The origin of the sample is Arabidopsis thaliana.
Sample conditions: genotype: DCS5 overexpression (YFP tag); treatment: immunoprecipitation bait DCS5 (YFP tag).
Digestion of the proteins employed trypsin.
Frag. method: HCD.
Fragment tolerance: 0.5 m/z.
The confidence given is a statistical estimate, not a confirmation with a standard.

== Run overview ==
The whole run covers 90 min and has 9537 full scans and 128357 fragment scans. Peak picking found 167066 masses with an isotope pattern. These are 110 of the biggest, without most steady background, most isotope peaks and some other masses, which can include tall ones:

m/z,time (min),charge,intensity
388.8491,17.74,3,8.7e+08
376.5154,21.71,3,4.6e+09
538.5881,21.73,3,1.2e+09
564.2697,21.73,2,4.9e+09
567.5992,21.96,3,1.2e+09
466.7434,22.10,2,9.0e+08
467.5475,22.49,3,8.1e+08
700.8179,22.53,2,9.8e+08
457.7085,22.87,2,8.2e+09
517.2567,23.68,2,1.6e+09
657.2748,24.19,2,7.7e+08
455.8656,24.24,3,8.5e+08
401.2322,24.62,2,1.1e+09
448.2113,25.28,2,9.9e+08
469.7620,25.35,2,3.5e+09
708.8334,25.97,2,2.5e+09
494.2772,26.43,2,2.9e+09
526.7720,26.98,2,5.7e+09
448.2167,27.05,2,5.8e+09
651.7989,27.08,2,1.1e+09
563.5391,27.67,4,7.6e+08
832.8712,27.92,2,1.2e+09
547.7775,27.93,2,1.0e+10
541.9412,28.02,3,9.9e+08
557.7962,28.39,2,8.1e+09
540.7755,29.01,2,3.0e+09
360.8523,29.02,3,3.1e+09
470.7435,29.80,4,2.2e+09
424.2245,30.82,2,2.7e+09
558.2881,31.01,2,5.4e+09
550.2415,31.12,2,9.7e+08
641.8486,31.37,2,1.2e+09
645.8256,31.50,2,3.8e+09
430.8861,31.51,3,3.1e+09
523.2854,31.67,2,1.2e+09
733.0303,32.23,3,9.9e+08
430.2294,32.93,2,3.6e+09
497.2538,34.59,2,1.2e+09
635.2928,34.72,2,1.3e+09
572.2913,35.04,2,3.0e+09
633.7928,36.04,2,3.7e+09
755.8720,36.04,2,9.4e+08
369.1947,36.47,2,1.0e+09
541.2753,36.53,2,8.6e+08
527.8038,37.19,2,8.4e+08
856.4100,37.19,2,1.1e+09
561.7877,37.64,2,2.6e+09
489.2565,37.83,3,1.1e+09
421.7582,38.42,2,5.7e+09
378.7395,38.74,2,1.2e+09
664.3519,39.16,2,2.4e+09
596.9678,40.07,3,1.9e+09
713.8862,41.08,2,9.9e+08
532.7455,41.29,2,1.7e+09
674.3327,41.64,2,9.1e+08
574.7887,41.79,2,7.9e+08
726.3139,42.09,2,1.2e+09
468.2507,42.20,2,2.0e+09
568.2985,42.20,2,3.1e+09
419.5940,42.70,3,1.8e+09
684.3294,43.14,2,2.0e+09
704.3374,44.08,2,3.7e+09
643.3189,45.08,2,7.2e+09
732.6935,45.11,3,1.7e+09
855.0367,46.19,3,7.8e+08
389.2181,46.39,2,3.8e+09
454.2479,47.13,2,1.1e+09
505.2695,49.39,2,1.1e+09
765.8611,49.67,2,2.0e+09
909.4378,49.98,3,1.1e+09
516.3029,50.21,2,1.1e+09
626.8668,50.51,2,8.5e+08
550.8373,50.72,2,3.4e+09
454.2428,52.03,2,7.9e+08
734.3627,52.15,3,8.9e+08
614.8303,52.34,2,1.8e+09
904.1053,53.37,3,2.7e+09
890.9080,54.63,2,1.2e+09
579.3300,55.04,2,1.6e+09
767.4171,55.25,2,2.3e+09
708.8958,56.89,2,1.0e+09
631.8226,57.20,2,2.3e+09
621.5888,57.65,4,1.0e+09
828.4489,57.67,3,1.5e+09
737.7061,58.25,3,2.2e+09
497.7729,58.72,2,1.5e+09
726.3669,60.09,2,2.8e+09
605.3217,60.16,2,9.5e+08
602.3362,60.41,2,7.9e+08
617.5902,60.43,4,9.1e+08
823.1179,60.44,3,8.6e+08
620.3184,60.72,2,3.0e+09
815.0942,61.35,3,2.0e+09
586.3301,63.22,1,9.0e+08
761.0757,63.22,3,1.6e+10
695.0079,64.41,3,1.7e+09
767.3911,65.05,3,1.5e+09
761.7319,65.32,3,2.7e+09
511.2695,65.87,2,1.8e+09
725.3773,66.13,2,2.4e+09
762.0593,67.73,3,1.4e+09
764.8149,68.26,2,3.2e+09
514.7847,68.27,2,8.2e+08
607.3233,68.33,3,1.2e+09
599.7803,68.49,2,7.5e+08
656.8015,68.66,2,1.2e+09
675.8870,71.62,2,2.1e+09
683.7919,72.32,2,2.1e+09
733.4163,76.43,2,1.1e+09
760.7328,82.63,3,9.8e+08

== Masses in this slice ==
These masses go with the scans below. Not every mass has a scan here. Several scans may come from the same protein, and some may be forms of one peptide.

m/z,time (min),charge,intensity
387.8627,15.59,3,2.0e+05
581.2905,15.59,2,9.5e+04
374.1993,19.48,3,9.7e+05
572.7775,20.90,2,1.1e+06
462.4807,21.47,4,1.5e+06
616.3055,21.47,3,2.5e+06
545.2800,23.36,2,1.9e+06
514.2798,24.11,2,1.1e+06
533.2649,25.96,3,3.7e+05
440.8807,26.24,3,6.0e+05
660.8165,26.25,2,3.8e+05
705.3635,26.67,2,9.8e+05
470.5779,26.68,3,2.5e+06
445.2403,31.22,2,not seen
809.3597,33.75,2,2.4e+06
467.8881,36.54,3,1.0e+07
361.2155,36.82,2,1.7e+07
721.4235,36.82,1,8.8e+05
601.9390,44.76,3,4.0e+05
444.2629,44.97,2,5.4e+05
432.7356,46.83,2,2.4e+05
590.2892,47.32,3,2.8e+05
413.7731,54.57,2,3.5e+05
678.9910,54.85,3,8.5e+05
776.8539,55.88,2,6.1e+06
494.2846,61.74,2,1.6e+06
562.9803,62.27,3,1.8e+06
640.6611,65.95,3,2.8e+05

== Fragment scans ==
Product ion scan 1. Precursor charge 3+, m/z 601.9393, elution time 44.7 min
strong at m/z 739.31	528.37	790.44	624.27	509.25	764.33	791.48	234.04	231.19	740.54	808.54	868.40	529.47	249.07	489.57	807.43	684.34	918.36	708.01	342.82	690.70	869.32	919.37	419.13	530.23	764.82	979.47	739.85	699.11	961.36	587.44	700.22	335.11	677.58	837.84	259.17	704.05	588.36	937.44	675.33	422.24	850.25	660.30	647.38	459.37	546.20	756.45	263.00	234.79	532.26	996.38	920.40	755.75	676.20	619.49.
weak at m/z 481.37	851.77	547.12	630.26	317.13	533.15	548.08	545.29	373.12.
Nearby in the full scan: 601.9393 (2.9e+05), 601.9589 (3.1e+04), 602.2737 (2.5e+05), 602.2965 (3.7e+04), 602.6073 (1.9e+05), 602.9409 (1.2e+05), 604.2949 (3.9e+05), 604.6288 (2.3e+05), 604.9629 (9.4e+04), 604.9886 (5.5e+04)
Leading candidate: EFLRFDQEDDSSTSK, 99%
Protein: Beta-glucosidase 26, peroxisomal (BGLU26, O64883)
Peak labels:
- 234.04: y2+
- 249.07: a2+
- 317.13: y3-H2O+
- 335.11: y3+
- 422.24: y4+
- 509.25: y5+
- 546.20: b4+
- 624.27: y6+
- 630.26: y11++
- 675.33: b5-H2O+
- 708.01: y12++
- 739.31: y7+
- 764.33: y13++
- 808.54: b6+
- 837.84: y14++
- 868.40: y8+
- 869.32: y8+ M+1
- 996.38: y9+

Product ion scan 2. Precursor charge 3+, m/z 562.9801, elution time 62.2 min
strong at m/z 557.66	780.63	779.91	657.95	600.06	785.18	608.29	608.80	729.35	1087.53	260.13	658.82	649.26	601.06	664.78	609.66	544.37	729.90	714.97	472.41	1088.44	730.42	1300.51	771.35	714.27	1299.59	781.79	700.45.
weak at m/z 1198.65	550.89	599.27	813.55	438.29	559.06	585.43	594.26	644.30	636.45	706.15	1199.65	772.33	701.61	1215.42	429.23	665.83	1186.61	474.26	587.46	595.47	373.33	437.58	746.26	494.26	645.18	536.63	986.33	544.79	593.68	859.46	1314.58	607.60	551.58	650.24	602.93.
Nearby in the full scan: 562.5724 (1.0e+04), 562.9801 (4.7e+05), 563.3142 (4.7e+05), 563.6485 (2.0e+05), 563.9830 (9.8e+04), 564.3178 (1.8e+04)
Leading candidate: KTEDREDLIDVLLK, 99%
Protein: Cytochrome P450 71B6 (CYP71B6, O65787)
Peak labels:
- 260.13: y2+
- 373.33: y3+
- 472.41: y4+
- 474.26: b4+
- 494.26: b8++
- 550.89: b9++
- 587.46: y5+
- 607.60: y10++
- 608.29: b10++
- 657.95: b11++
- 664.78: y11++
- 700.45: y6+
- 714.27: b12++
- 729.35: y12++
- 779.91: y13++
- 813.55: y7+
- 1215.42: b10+
- 1314.58: b11+

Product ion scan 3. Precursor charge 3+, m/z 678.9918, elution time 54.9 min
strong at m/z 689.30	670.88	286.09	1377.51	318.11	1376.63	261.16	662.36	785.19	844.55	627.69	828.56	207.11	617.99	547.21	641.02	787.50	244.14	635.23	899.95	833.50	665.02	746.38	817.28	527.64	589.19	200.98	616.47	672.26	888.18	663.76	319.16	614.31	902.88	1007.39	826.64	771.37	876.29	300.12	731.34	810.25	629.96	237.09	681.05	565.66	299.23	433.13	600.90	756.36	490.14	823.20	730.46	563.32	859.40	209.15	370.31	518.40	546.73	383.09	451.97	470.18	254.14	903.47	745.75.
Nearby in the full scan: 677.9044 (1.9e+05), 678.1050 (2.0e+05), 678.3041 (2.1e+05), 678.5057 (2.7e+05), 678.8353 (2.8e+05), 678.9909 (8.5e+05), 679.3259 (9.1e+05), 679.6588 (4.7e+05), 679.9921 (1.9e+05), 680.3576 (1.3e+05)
Leading candidate: IM[Oxidation]GLDLPSGGHLTHGYYTS, 40% / IM[Oxidation]GLDLPSGGHITHGYYTS, 5% / anything else, 55%
Mass alone cannot separate the I and L versions.
Protein: Serine hydroxymethyltransferase 4 (SHM4, O23254), if the peptide is right
Peak labels for the leading candidate:
- 207.11: y2+
- 261.16: b2+
- 300.12: b3-H2O+
- 318.11: b3+
- 370.31: y3+
- 689.30: y13++
- 745.75: y14++
- 756.36: b7+
- 828.56: y7+
- 833.50: b16++
- 859.40: y16++
- 888.18: y17++
- 1376.63: y13+

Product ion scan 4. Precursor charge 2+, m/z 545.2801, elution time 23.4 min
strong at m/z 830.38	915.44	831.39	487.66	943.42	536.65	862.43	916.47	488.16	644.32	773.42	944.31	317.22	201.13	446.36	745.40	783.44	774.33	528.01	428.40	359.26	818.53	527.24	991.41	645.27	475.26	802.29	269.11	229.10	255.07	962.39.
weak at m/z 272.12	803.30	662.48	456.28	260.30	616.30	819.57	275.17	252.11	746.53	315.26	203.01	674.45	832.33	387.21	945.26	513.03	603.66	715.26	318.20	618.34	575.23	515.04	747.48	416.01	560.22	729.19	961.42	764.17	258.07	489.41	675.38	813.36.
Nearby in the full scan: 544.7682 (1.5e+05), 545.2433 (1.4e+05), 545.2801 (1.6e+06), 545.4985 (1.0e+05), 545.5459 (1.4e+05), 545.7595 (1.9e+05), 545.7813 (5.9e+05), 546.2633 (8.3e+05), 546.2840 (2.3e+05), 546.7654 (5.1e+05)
Leading candidate: DRGVSEEGIK, 99%
Protein: Beta-glucosidase 26, peroxisomal (BGLU26, O64883)
Peak labels:
- 255.07: b2-NH3+
- 260.30: y2+
- 272.12: b2+
- 317.22: y3+
- 387.21: b7++
- 428.40: b4+
- 446.36: y4+
- 487.66: y9++
- 536.65: parent-H2O++
- 575.23: y5+
- 616.30: a6+
- 644.32: b6+
- 645.27: b6+ M+1
- 662.48: y6+
- 745.40: a7+
- 773.42: b7+
- 774.33: b7+ M+1
- 813.36: b8-NH3+
- 818.53: y8+
- 819.57: y8+ M+1
- 830.38: b8+
- 831.39: b8+ M+1
- 943.42: b9+
- 944.31: b9+ M+1

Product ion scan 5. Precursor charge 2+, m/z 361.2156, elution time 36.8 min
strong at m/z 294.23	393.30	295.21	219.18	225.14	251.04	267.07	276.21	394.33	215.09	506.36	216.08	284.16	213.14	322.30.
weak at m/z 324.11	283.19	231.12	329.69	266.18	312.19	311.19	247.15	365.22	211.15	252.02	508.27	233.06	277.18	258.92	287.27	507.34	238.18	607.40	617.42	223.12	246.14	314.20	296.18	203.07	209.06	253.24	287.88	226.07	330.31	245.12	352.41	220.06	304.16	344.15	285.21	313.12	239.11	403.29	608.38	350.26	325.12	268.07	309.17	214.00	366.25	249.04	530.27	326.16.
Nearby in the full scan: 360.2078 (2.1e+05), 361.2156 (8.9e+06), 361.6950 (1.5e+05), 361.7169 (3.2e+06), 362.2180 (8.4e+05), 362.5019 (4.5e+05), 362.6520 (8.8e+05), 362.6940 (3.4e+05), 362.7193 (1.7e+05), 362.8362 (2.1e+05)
Leading candidate: SKLVFAG, 85% / anything else, 15%
Protein: Patellin-3 (PATL3, Q56Z59) (or a close relative)
Peak labels:
- 276.21: y3-H2O+
- 294.23: y3+
- 312.19: b3-NH3+
- 393.30: y4+
- 394.33: y4+ M+1
- 506.36: y5+
- 507.34: y5+ M+1
- 617.42: y6-NH3+

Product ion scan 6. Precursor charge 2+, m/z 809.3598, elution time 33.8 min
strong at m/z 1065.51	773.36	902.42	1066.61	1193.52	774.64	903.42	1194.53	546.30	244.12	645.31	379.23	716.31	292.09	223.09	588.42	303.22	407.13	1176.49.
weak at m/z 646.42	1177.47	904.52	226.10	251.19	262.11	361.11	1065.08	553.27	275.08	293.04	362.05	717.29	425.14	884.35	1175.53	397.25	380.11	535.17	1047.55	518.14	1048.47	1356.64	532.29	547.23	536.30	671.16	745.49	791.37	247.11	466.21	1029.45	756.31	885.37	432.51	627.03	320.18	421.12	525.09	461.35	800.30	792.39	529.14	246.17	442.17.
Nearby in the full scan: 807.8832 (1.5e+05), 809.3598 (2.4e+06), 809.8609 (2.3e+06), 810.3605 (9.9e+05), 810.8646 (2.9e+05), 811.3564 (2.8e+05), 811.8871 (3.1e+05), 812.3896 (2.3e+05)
Leading candidate: SSSYQYEGAVNEGAR, 99%
Protein: Beta-glucosidase 26, peroxisomal (BGLU26, O64883)
Peak labels:
- 244.12: b3-H2O+
- 246.17: y2+
- 262.11: b3+
- 303.22: y3+
- 397.25: a4+
- 407.13: b4-H2O+
- 425.14: b4+
- 535.17: b5-H2O+
- 546.30: y5+
- 547.23: y5+ M+1
- 553.27: b5+
- 588.42: y11-H2O++
- 645.31: y6+
- 646.42: y6+ M+1
- 716.31: b6+ or y7+
- 756.31: y8-NH3+
- 773.36: y8+
- 902.42: y9+
- 903.42: y9+ M+1
- 1047.55: y10-H2O+
- 1065.51: y10+
- 1066.61: y10+ M+1
- 1175.53: y11-H2O+
- 1176.49: y11-NH3+
- 1177.47: y11-NH3+ M+1
- 1193.52: y11+
- 1194.53: y11+ M+1
- 1356.64: y12+

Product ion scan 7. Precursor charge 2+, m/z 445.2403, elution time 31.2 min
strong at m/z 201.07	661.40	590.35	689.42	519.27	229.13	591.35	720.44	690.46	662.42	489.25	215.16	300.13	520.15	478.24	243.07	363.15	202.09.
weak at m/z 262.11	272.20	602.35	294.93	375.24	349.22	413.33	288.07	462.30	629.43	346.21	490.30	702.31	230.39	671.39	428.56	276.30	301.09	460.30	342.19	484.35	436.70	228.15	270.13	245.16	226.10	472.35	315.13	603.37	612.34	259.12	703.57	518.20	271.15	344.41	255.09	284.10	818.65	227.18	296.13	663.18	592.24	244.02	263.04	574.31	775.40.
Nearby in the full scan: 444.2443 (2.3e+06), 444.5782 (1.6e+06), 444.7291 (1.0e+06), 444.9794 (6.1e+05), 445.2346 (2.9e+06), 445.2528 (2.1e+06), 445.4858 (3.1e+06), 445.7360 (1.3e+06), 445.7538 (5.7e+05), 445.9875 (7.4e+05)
Leading candidate: AESLNISR, 99%
Protein: CLP protease regulatory subunit CLPX1, mitochondrial (CLPX1, Q9FK07) (or a close relative)
Peak labels:
- 201.07: b2+
- 262.11: y2+
- 270.13: b3-H2O+
- 288.07: b3+
- 375.24: y3+
- 489.25: y4+
- 490.30: y4+ M+1
- 602.35: y5+
- 671.39: y6-H2O+
- 689.42: y6+
- 690.46: y6+ M+1

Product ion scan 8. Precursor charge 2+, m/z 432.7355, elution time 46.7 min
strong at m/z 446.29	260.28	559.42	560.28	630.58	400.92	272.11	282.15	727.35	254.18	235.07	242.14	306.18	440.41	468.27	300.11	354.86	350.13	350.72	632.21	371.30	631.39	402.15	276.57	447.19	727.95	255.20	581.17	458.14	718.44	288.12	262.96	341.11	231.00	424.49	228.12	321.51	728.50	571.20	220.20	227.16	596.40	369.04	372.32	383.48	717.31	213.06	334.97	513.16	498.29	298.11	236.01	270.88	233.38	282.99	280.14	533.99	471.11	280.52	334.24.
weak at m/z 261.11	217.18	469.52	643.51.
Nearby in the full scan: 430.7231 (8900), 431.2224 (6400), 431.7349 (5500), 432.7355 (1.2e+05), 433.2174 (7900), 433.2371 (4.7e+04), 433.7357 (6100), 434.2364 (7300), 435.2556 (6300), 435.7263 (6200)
Leading candidate: M[Oxidation]SALWLK, 99%
Protein: Beta-glucosidase 26, peroxisomal (BGLU26, O64883)
Peak labels:
- 217.18: b2-H2O+
- 235.07: b2+
- 242.14: y2-H2O+
- 260.28: y2+
- 288.12: b3-H2O+
- 306.18: b3+
- 446.29: y3+
- 447.19: y3+ M+1
- 559.42: y4+
- 630.58: y5+
- 631.39: y5+ M+1
- 718.44: b6+

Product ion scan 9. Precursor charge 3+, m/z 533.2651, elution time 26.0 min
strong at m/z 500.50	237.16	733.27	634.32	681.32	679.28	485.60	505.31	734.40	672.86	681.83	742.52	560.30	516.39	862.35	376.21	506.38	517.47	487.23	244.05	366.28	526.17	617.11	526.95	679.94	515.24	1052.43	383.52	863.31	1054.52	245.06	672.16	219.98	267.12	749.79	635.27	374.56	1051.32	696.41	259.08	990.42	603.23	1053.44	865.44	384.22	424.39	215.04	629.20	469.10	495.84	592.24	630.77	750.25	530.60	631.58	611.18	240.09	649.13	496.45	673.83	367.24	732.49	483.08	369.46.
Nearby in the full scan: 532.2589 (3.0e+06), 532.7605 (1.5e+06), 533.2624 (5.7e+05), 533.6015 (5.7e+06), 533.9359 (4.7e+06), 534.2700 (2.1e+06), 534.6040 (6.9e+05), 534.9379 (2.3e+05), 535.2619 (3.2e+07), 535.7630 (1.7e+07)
Leading candidate: VHELEKEVEESNR, 99%
Protein: Putative WEB family protein At1g65010, chloroplastic (At1g65010, F4I8B9)
Peak labels:
- 237.16: b2+
- 366.28: b3+
- 376.21: y3+
- 424.39: b7-H2O++
- 495.84: y8++
- 500.50: y12+++
- 505.31: y4+
- 560.30: y9++
- 617.11: y10++
- 634.32: y5+
- 635.27: y5+ M+1
- 681.32: y11++
- 733.27: y6+
- 734.40: y6+ M+1
- 749.79: y12++
- 862.35: y7+
- 863.31: y7+ M+1
- 865.44: b7+
- 990.42: y8+

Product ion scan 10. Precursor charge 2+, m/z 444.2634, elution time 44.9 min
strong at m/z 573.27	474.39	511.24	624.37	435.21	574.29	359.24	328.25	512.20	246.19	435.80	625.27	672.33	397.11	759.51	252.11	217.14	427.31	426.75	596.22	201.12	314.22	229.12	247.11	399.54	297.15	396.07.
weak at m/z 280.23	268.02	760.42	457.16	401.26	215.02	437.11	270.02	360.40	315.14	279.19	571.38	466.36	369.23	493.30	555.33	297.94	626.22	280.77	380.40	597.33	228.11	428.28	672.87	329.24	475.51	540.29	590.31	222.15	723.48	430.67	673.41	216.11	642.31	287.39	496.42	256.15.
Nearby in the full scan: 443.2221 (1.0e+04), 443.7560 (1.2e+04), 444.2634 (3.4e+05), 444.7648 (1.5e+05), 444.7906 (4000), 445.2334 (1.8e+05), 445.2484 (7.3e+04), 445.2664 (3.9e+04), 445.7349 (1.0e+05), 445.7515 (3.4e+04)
Leading candidate: QSVVDLVK, 95%
Protein: Probable methyltransferase PMT1 (At3g23300, Q8H118)
Peak labels:
- 228.11: y2-H2O+
- 246.19: y2+
- 297.15: b3-H2O+
- 359.24: y3+
- 360.40: y3+ M+1
- 396.07: b4-H2O+
- 397.11: b4-NH3+
- 435.21: parent-H2O++
- 457.16: y4-NH3+
- 474.39: y4+
- 475.51: y4+ M+1
- 511.24: b5-H2O+
- 555.33: y5-H2O+
- 573.27: y5+
- 624.37: b6-H2O+
- 642.31: b6+
- 672.33: y6+
- 723.48: b7-H2O+
- 759.51: y7+
- 760.42: y7+ M+1

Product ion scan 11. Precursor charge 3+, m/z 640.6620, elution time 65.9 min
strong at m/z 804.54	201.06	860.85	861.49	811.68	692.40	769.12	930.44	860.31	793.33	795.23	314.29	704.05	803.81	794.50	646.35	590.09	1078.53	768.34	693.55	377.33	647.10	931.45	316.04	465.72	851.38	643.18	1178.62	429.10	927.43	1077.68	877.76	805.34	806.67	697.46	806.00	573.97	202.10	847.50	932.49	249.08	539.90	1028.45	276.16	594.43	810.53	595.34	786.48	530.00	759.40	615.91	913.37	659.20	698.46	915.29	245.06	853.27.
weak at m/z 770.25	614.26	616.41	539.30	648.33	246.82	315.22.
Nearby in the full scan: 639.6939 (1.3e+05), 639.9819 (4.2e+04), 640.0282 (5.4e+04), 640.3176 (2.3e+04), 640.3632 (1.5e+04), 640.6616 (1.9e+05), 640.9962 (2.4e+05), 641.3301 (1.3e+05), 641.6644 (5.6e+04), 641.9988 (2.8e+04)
Leading candidate: SLLAEDLTFHTPAFTEK, 99%
Protein: RING-type E3 ubiquitin transferase (At1g52780, F4IEK8)
Peak labels:
- 201.06: b2+
- 276.16: y2+
- 314.29: b3+
- 377.33: y3+
- 465.72: y8++
- 539.30: y9++
- 590.09: y10++
- 646.35: y11++
- 692.40: y6+
- 693.55: y6+ M+1
- 704.05: y12++
- 768.34: y13++
- 793.33: y7+
- 803.81: y14++
- 860.85: y15++
- 930.44: y8+
- 931.45: y8+ M+1
- 1077.68: y9+
- 1178.62: y10+

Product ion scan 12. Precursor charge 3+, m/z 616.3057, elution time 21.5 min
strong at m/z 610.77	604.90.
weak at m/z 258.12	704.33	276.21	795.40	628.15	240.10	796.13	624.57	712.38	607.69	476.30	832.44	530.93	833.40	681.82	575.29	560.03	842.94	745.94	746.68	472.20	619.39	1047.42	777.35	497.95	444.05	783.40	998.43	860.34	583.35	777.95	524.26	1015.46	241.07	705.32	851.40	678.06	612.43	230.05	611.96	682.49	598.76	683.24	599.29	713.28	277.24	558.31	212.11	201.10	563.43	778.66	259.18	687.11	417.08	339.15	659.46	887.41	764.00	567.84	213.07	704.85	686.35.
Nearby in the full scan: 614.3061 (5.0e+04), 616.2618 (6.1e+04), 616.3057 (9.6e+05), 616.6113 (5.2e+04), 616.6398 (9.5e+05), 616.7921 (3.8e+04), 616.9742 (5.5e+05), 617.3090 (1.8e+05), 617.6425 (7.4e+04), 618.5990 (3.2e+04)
Leading candidate: QEVKDEASQKEVAEEK, 99%
Protein: Patellin-3 (PATL3, Q56Z59)
Peak labels:
- 240.10: b2-H2O+
- 258.12: b2+
- 276.21: y2+
- 476.30: y4+
- 524.26: y9++
- 560.03: y10++
- 575.29: y5+
- 583.35: b5-NH3+
- 681.82: y12++
- 704.33: y6+
- 745.94: y13++
- 783.40: b7-NH3+
- 795.40: y14++
- 832.44: y7+
- 887.41: b8+
- 998.43: b9-NH3+
- 1015.46: b9+

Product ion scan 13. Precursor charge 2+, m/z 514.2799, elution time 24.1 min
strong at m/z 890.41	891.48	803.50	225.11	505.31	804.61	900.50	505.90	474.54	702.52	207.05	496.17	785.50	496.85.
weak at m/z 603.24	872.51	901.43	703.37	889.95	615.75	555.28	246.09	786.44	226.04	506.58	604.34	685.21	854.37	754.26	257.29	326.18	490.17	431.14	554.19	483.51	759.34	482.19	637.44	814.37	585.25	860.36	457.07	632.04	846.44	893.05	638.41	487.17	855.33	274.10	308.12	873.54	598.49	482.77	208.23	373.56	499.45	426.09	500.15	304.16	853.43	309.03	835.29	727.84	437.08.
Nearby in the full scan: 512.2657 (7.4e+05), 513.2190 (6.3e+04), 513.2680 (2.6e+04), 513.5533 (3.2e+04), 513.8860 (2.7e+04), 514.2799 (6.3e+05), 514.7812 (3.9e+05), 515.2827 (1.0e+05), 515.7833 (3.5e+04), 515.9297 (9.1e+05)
Leading candidate: HSTVETVVR, 99%
Protein: Ankyrin repeat family protein (At1g04780, Q8GXW8)
Peak labels:
- 207.05: b2-H2O+
- 225.11: b2+
- 274.10: y2+
- 308.12: b3-H2O+
- 326.18: b3+
- 474.54: y4+
- 505.31: parent-H2O++
- 554.19: b5+
- 603.24: y5+
- 604.34: y5+ M+1
- 637.44: b6-H2O+
- 702.52: y6+
- 703.37: y6+ M+1
- 754.26: b7+
- 785.50: y7-H2O+
- 803.50: y7+
- 804.61: y7+ M+1
- 872.51: y8-H2O+
- 890.41: y8+
- 891.48: y8+ M+1

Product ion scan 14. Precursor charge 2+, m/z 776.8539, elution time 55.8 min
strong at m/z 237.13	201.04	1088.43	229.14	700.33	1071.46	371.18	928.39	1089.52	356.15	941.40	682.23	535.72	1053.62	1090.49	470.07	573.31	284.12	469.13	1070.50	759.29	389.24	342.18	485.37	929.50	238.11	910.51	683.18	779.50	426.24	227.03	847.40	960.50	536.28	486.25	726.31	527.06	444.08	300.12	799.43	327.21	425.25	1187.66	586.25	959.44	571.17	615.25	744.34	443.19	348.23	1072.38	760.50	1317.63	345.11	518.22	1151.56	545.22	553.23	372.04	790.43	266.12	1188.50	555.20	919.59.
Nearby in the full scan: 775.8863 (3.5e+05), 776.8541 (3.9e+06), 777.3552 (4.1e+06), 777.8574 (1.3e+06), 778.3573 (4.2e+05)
Leading candidate: LSTSPEENTEVEAF, 99%
Protein: Thylakoid lumenal 16.5 kDa protein, chloroplastic (At4g02530, O22773)
Peak labels:
- 201.04: b2+
- 237.13: y2+
- 284.12: b3-H2O+
- 348.23: y3-H2O+
- 371.18: b4-H2O+
- 389.24: b4+
- 615.25: b6+
- 726.31: b7-H2O+
- 744.34: b7+
- 941.40: b9-H2O+
- 959.44: b9+
- 1070.50: b10-H2O+
- 1071.46: b10-NH3+
- 1072.38: b10-NH3+ M+1
- 1088.43: b10+
- 1089.52: b10+ M+1
- 1187.66: b11+
- 1188.50: b11+ M+1

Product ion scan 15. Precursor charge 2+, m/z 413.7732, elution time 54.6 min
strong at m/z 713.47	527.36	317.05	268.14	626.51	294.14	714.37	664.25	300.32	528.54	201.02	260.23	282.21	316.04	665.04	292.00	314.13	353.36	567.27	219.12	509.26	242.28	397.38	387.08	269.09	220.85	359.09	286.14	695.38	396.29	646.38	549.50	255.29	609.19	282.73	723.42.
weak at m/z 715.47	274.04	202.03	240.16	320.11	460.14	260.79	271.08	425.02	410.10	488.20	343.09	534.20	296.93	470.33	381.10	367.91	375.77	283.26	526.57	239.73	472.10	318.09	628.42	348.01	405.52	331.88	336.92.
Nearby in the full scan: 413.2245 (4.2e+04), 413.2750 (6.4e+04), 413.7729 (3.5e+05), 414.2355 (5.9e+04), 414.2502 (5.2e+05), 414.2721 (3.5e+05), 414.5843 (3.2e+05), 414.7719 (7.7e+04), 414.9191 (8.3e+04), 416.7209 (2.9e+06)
Leading candidate: LSVLPGLK, 98%
Protein: Translation initiation factor eIF2 assembly protein (AXX17_At4g04680, A0A178UVD7)
Peak labels:
- 201.02: b2+
- 242.28: y2-H2O+
- 260.23: y2+
- 282.21: b3-H2O+
- 300.32: b3+
- 317.05: y3+
- 527.36: y5+
- 528.54: y5+ M+1
- 567.27: b6+
- 626.51: y6+
- 713.47: y7+
- 714.37: y7+ M+1

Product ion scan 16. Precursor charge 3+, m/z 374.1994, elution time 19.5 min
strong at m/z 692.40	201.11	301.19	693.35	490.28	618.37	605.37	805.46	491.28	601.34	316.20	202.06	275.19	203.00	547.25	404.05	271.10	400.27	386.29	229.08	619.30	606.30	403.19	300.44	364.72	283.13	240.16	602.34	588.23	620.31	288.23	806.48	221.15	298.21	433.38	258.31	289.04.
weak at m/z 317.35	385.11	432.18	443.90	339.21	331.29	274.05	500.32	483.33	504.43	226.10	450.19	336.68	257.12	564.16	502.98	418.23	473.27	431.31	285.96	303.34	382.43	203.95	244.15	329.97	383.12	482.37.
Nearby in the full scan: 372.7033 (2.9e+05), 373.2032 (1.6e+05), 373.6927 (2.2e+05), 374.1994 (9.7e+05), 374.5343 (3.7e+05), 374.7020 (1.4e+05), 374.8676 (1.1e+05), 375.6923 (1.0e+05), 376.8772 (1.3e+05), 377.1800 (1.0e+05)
Leading candidate: LSDLSNSEKK, 99%
Protein: Patellin-3 (PATL3, Q56Z59)
Peak labels:
- 201.11: b2+
- 275.19: y2+
- 303.34: y5++
- 316.20: b3+
- 386.29: y3-H2O+
- 403.19: y7++
- 473.27: y4-H2O+
- 491.28: y4+
- 504.43: y9++
- 605.37: y5+
- 606.30: y5+ M+1
- 692.40: y6+
- 693.35: y6+ M+1
- 805.46: y7+
- 806.48: y7+ M+1

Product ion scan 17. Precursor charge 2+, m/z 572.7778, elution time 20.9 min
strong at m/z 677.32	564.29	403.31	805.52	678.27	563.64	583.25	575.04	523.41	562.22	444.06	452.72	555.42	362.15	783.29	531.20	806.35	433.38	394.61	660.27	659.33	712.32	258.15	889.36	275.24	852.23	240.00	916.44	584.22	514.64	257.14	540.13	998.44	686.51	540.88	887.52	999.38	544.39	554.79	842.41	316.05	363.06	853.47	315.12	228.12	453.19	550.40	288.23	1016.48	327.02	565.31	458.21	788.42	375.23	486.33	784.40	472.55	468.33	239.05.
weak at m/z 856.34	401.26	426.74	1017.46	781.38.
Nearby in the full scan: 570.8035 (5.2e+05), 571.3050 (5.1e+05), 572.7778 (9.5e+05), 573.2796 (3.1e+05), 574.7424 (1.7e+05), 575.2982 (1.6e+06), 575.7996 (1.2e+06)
Leading candidate: [Gln->pyro-Glu]-QEVKDEASQK, 99%
Protein: Patellin-3 (PATL3, Q56Z59)
Peak labels:
- 257.14: y2-H2O+
- 258.15: y2-NH3+
- 275.24: y2+
- 362.15: y3+
- 403.31: y7++
- 433.38: y4+
- 452.72: y8++
- 468.33: b4+
- 562.22: y5+
- 563.64: parent-H2O++
- 583.25: b5+
- 584.22: b5+ M+1
- 659.33: y6-H2O+
- 660.27: y6-NH3+
- 677.32: y6+
- 678.27: y6+ M+1
- 712.32: b6+
- 783.29: b7+
- 784.40: b7+ M+1
- 788.42: y7-NH3+
- 805.52: y7+
- 806.35: y7+ M+1
- 998.44: b9+
- 1016.48: y9-NH3+

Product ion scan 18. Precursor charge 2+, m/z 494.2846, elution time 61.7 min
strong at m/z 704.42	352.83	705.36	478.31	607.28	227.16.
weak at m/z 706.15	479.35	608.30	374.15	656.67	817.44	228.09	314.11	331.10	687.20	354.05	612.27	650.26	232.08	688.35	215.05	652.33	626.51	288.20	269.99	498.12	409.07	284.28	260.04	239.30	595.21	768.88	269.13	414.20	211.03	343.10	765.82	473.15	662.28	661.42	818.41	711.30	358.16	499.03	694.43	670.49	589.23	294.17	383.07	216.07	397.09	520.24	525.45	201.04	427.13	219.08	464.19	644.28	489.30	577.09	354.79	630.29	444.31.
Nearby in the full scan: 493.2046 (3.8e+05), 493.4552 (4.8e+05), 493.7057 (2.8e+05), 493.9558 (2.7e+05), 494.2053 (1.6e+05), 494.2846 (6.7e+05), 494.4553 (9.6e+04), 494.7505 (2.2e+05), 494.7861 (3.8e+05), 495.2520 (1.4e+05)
Leading candidate: GLIPEFVGR, 99%
Protein: CLP protease regulatory subunit CLPX1, mitochondrial (CLPX1, Q9FK07) (or a close relative)
Peak labels:
- 215.05: y2-NH3+
- 232.08: y2+
- 284.28: b3+
- 314.11: y3-NH3+
- 331.10: y3+
- 352.83: y6++
- 478.31: y4+
- 479.35: y4+ M+1
- 607.28: y5+
- 608.30: y5+ M+1
- 704.42: y6+
- 705.36: y6+ M+1
- 817.44: y7+
- 818.41: y7+ M+1

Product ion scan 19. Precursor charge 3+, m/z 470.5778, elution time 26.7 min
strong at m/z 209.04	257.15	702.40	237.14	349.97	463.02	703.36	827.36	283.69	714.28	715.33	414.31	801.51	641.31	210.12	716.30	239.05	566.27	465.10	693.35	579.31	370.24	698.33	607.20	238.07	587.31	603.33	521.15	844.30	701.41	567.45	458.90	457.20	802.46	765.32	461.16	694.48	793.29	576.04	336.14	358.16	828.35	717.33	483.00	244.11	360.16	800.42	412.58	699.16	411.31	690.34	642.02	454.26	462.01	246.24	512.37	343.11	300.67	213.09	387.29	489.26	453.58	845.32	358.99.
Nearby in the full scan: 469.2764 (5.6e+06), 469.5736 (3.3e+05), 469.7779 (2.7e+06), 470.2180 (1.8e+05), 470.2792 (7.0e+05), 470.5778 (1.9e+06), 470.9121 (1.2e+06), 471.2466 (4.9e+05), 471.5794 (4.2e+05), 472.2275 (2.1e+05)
Leading candidate: KMRPSDEPVLTH, 99%
Protein: Patellin-3 (PATL3, Q56Z59)
Peak labels:
- 257.15: y2+
- 300.67: b5++
- 358.16: b6++
- 370.24: y3+
- 521.15: b9++
- 566.27: y5+
- 576.04: y10++
- 641.31: y11++
- 844.30: b7+
- 845.32: b7+ M+1

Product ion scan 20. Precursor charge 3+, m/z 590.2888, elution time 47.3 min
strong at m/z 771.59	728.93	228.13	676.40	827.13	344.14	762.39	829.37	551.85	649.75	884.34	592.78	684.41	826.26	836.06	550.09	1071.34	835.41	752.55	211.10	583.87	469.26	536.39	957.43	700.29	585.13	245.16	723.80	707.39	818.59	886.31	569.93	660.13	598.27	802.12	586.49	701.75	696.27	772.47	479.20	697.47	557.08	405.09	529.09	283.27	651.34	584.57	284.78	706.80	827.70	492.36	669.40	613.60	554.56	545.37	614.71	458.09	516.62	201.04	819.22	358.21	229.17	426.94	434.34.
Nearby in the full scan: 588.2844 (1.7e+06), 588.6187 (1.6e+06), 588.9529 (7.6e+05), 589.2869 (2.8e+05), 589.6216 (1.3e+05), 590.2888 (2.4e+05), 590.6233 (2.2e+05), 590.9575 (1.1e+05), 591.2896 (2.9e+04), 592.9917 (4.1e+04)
Leading candidate: VQEDLLNKENELHGM, 99%
Protein: Putative WEB family protein At1g65010, chloroplastic (At1g65010, F4I8B9)
Peak labels:
- 211.10: b2-NH3+
- 228.13: b2+
- 344.14: y3+
- 479.20: y8++
- 536.39: y9++
- 592.78: y10++ or b10++
- 649.75: y11++
- 700.29: y6+
- 706.80: y12++
- 771.59: y13++
- 829.37: y7+
- 835.41: y14++
- 957.43: y8+
- 1071.34: y9+

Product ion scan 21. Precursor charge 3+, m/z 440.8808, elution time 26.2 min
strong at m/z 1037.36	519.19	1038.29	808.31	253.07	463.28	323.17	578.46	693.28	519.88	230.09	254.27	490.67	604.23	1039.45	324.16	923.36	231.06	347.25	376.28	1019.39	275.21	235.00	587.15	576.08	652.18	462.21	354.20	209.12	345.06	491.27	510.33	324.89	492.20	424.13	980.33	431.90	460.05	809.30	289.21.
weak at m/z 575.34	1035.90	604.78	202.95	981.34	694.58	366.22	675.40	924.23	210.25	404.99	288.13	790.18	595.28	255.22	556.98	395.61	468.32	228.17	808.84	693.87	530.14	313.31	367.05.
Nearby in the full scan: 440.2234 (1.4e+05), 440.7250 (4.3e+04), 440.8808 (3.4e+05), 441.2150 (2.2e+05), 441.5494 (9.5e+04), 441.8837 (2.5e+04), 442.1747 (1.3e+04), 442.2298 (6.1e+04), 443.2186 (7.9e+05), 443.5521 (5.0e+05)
Leading candidate: LGLGGDDDDSTKK, 99%
Protein: Probable methyltransferase PMT1 (At3g23300, Q8H118)
Peak labels:
- 275.21: y2+
- 323.17: b4-H2O+
- 347.25: y6++
- 376.28: y3+
- 395.61: y7-H2O++
- 404.99: y7++
- 462.21: y8++
- 463.28: y4+
- 490.67: y9++
- 510.33: y10-H2O++
- 519.19: y10++
- 576.08: y11++
- 578.46: y5+
- 595.28: y12-H2O++
- 604.23: y12++
- 693.28: y6+
- 808.31: y7+
- 923.36: y8+
- 924.23: y8+ M+1
- 980.33: y9+
- 1019.39: y10-H2O+
- 1037.36: y10+
- 1038.29: y10+ M+1

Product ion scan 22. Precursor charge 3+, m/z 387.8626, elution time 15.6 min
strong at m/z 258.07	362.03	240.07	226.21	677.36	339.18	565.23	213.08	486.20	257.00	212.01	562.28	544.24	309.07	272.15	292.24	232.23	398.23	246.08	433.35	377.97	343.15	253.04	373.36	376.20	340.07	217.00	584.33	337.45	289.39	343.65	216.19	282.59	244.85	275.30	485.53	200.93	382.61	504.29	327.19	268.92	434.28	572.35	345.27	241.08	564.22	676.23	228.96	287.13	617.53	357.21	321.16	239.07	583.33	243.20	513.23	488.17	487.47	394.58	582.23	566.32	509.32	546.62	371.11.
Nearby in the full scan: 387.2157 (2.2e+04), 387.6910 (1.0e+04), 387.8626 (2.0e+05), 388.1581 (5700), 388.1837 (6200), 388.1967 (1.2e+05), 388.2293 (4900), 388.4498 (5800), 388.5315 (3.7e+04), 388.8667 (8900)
Compared with scan 17, the neutral mass is about 17.02 Da heavier. The peaks in common include that scan's y2+, y3+, y4+, y5+ and y6+.
Leading candidate: QEVKDEASQK, 99%
Protein: Patellin-3 (PATL3, Q56Z59)
Peak labels:
- 243.20: b4++
- 258.07: b2+
- 275.30: y2+
- 357.21: b3+
- 362.03: y3+
- 433.35: y4+
- 562.28: y5+
- 677.36: y6+

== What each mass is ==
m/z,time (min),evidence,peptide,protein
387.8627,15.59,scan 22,QEVKDEASQK,PATL3
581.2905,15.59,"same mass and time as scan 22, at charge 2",QEVKDEASQK,PATL3
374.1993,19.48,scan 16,LSDLSNSEKK,PATL3
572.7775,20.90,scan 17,[Gln->pyro-Glu]-QEVKDEASQK,PATL3
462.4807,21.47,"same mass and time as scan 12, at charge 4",QEVKDEASQKEVAEEK,PATL3
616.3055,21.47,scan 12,QEVKDEASQKEVAEEK,PATL3
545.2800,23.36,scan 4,DRGVSEEGIK,BGLU26
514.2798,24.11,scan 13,HSTVETVVR,Ankyrin repeat family protein (Q8GXW8)
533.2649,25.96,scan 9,VHELEKEVEESNR,At1g65010
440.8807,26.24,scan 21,LGLGGDDDDSTKK,At3g23300
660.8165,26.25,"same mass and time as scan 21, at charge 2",LGLGGDDDDSTKK,At3g23300
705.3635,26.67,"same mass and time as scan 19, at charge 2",KMRPSDEPVLTH,PATL3
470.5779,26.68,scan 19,KMRPSDEPVLTH,PATL3
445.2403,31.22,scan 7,AESLNISR,CLPX1 (or a close relative)
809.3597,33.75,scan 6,SSSYQYEGAVNEGAR,BGLU26
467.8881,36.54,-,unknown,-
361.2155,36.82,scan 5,SKLVFAG,PATL3 (or a close relative)
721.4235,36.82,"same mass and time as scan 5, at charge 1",SKLVFAG,PATL3 (or a close relative)
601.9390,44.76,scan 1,EFLRFDQEDDSSTSK,BGLU26
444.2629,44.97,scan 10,QSVVDLVK,At3g23300
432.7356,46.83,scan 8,M[Oxidation]SALWLK,BGLU26
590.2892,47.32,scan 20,VQEDLLNKENELHGM,At1g65010
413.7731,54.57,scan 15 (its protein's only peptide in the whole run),LSVLPGLK,Translation initiation factor eIF2 assembly protein (A0A178UVD7) (rests on one peptide)
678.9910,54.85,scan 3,IM[Oxidation]GLDLPSGGHLTHGYYTS (only a guess),"SHM4, if the peptide is right"
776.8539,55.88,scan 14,LSTSPEENTEVEAF,At4g02530
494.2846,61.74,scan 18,GLIPEFVGR,CLPX1 (or a close relative)
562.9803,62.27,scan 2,KTEDREDLIDVLLK,CYP71B6
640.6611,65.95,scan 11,SLLAEDLTFHTPAFTEK,RING-type E3 ubiquitin transferase (F4IEK8)

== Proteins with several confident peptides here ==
- Scans 1, 4, 6 and 8: 4 peptides of Beta-glucosidase 26, peroxisomal (BGLU26, O64883). These scans cover residues 29-43, 106-115 and 483-504 of its 560 residues.
- Scans 5, 12, 16, 17, 19 and 22: 5 peptides of Patellin-3 (PATL3, Q56Z59). These scans cover residues 83-98, 116-125, 342-348 and 446-457 of its 490 residues. 1 of the peptides could also come from a close relative.
- Scans 7 and 18: 2 peptides of CLP protease regulatory subunit CLPX1, mitochondrial (CLPX1, Q9FK07). These scans cover residues 304-311 and 415-423 of its 579 residues. Each could also come from a close relative.
- Scans 9 and 20: 2 peptides of Putative WEB family protein At1g65010, chloroplastic (At1g65010, F4I8B9). These scans cover residues 316-328 and 956-970 of its 1345 residues.
- Scans 10 and 21: 2 peptides of Probable methyltransferase PMT1 (At3g23300, Q8H118). These scans cover residues 45-57 and 559-566 of its 611 residues.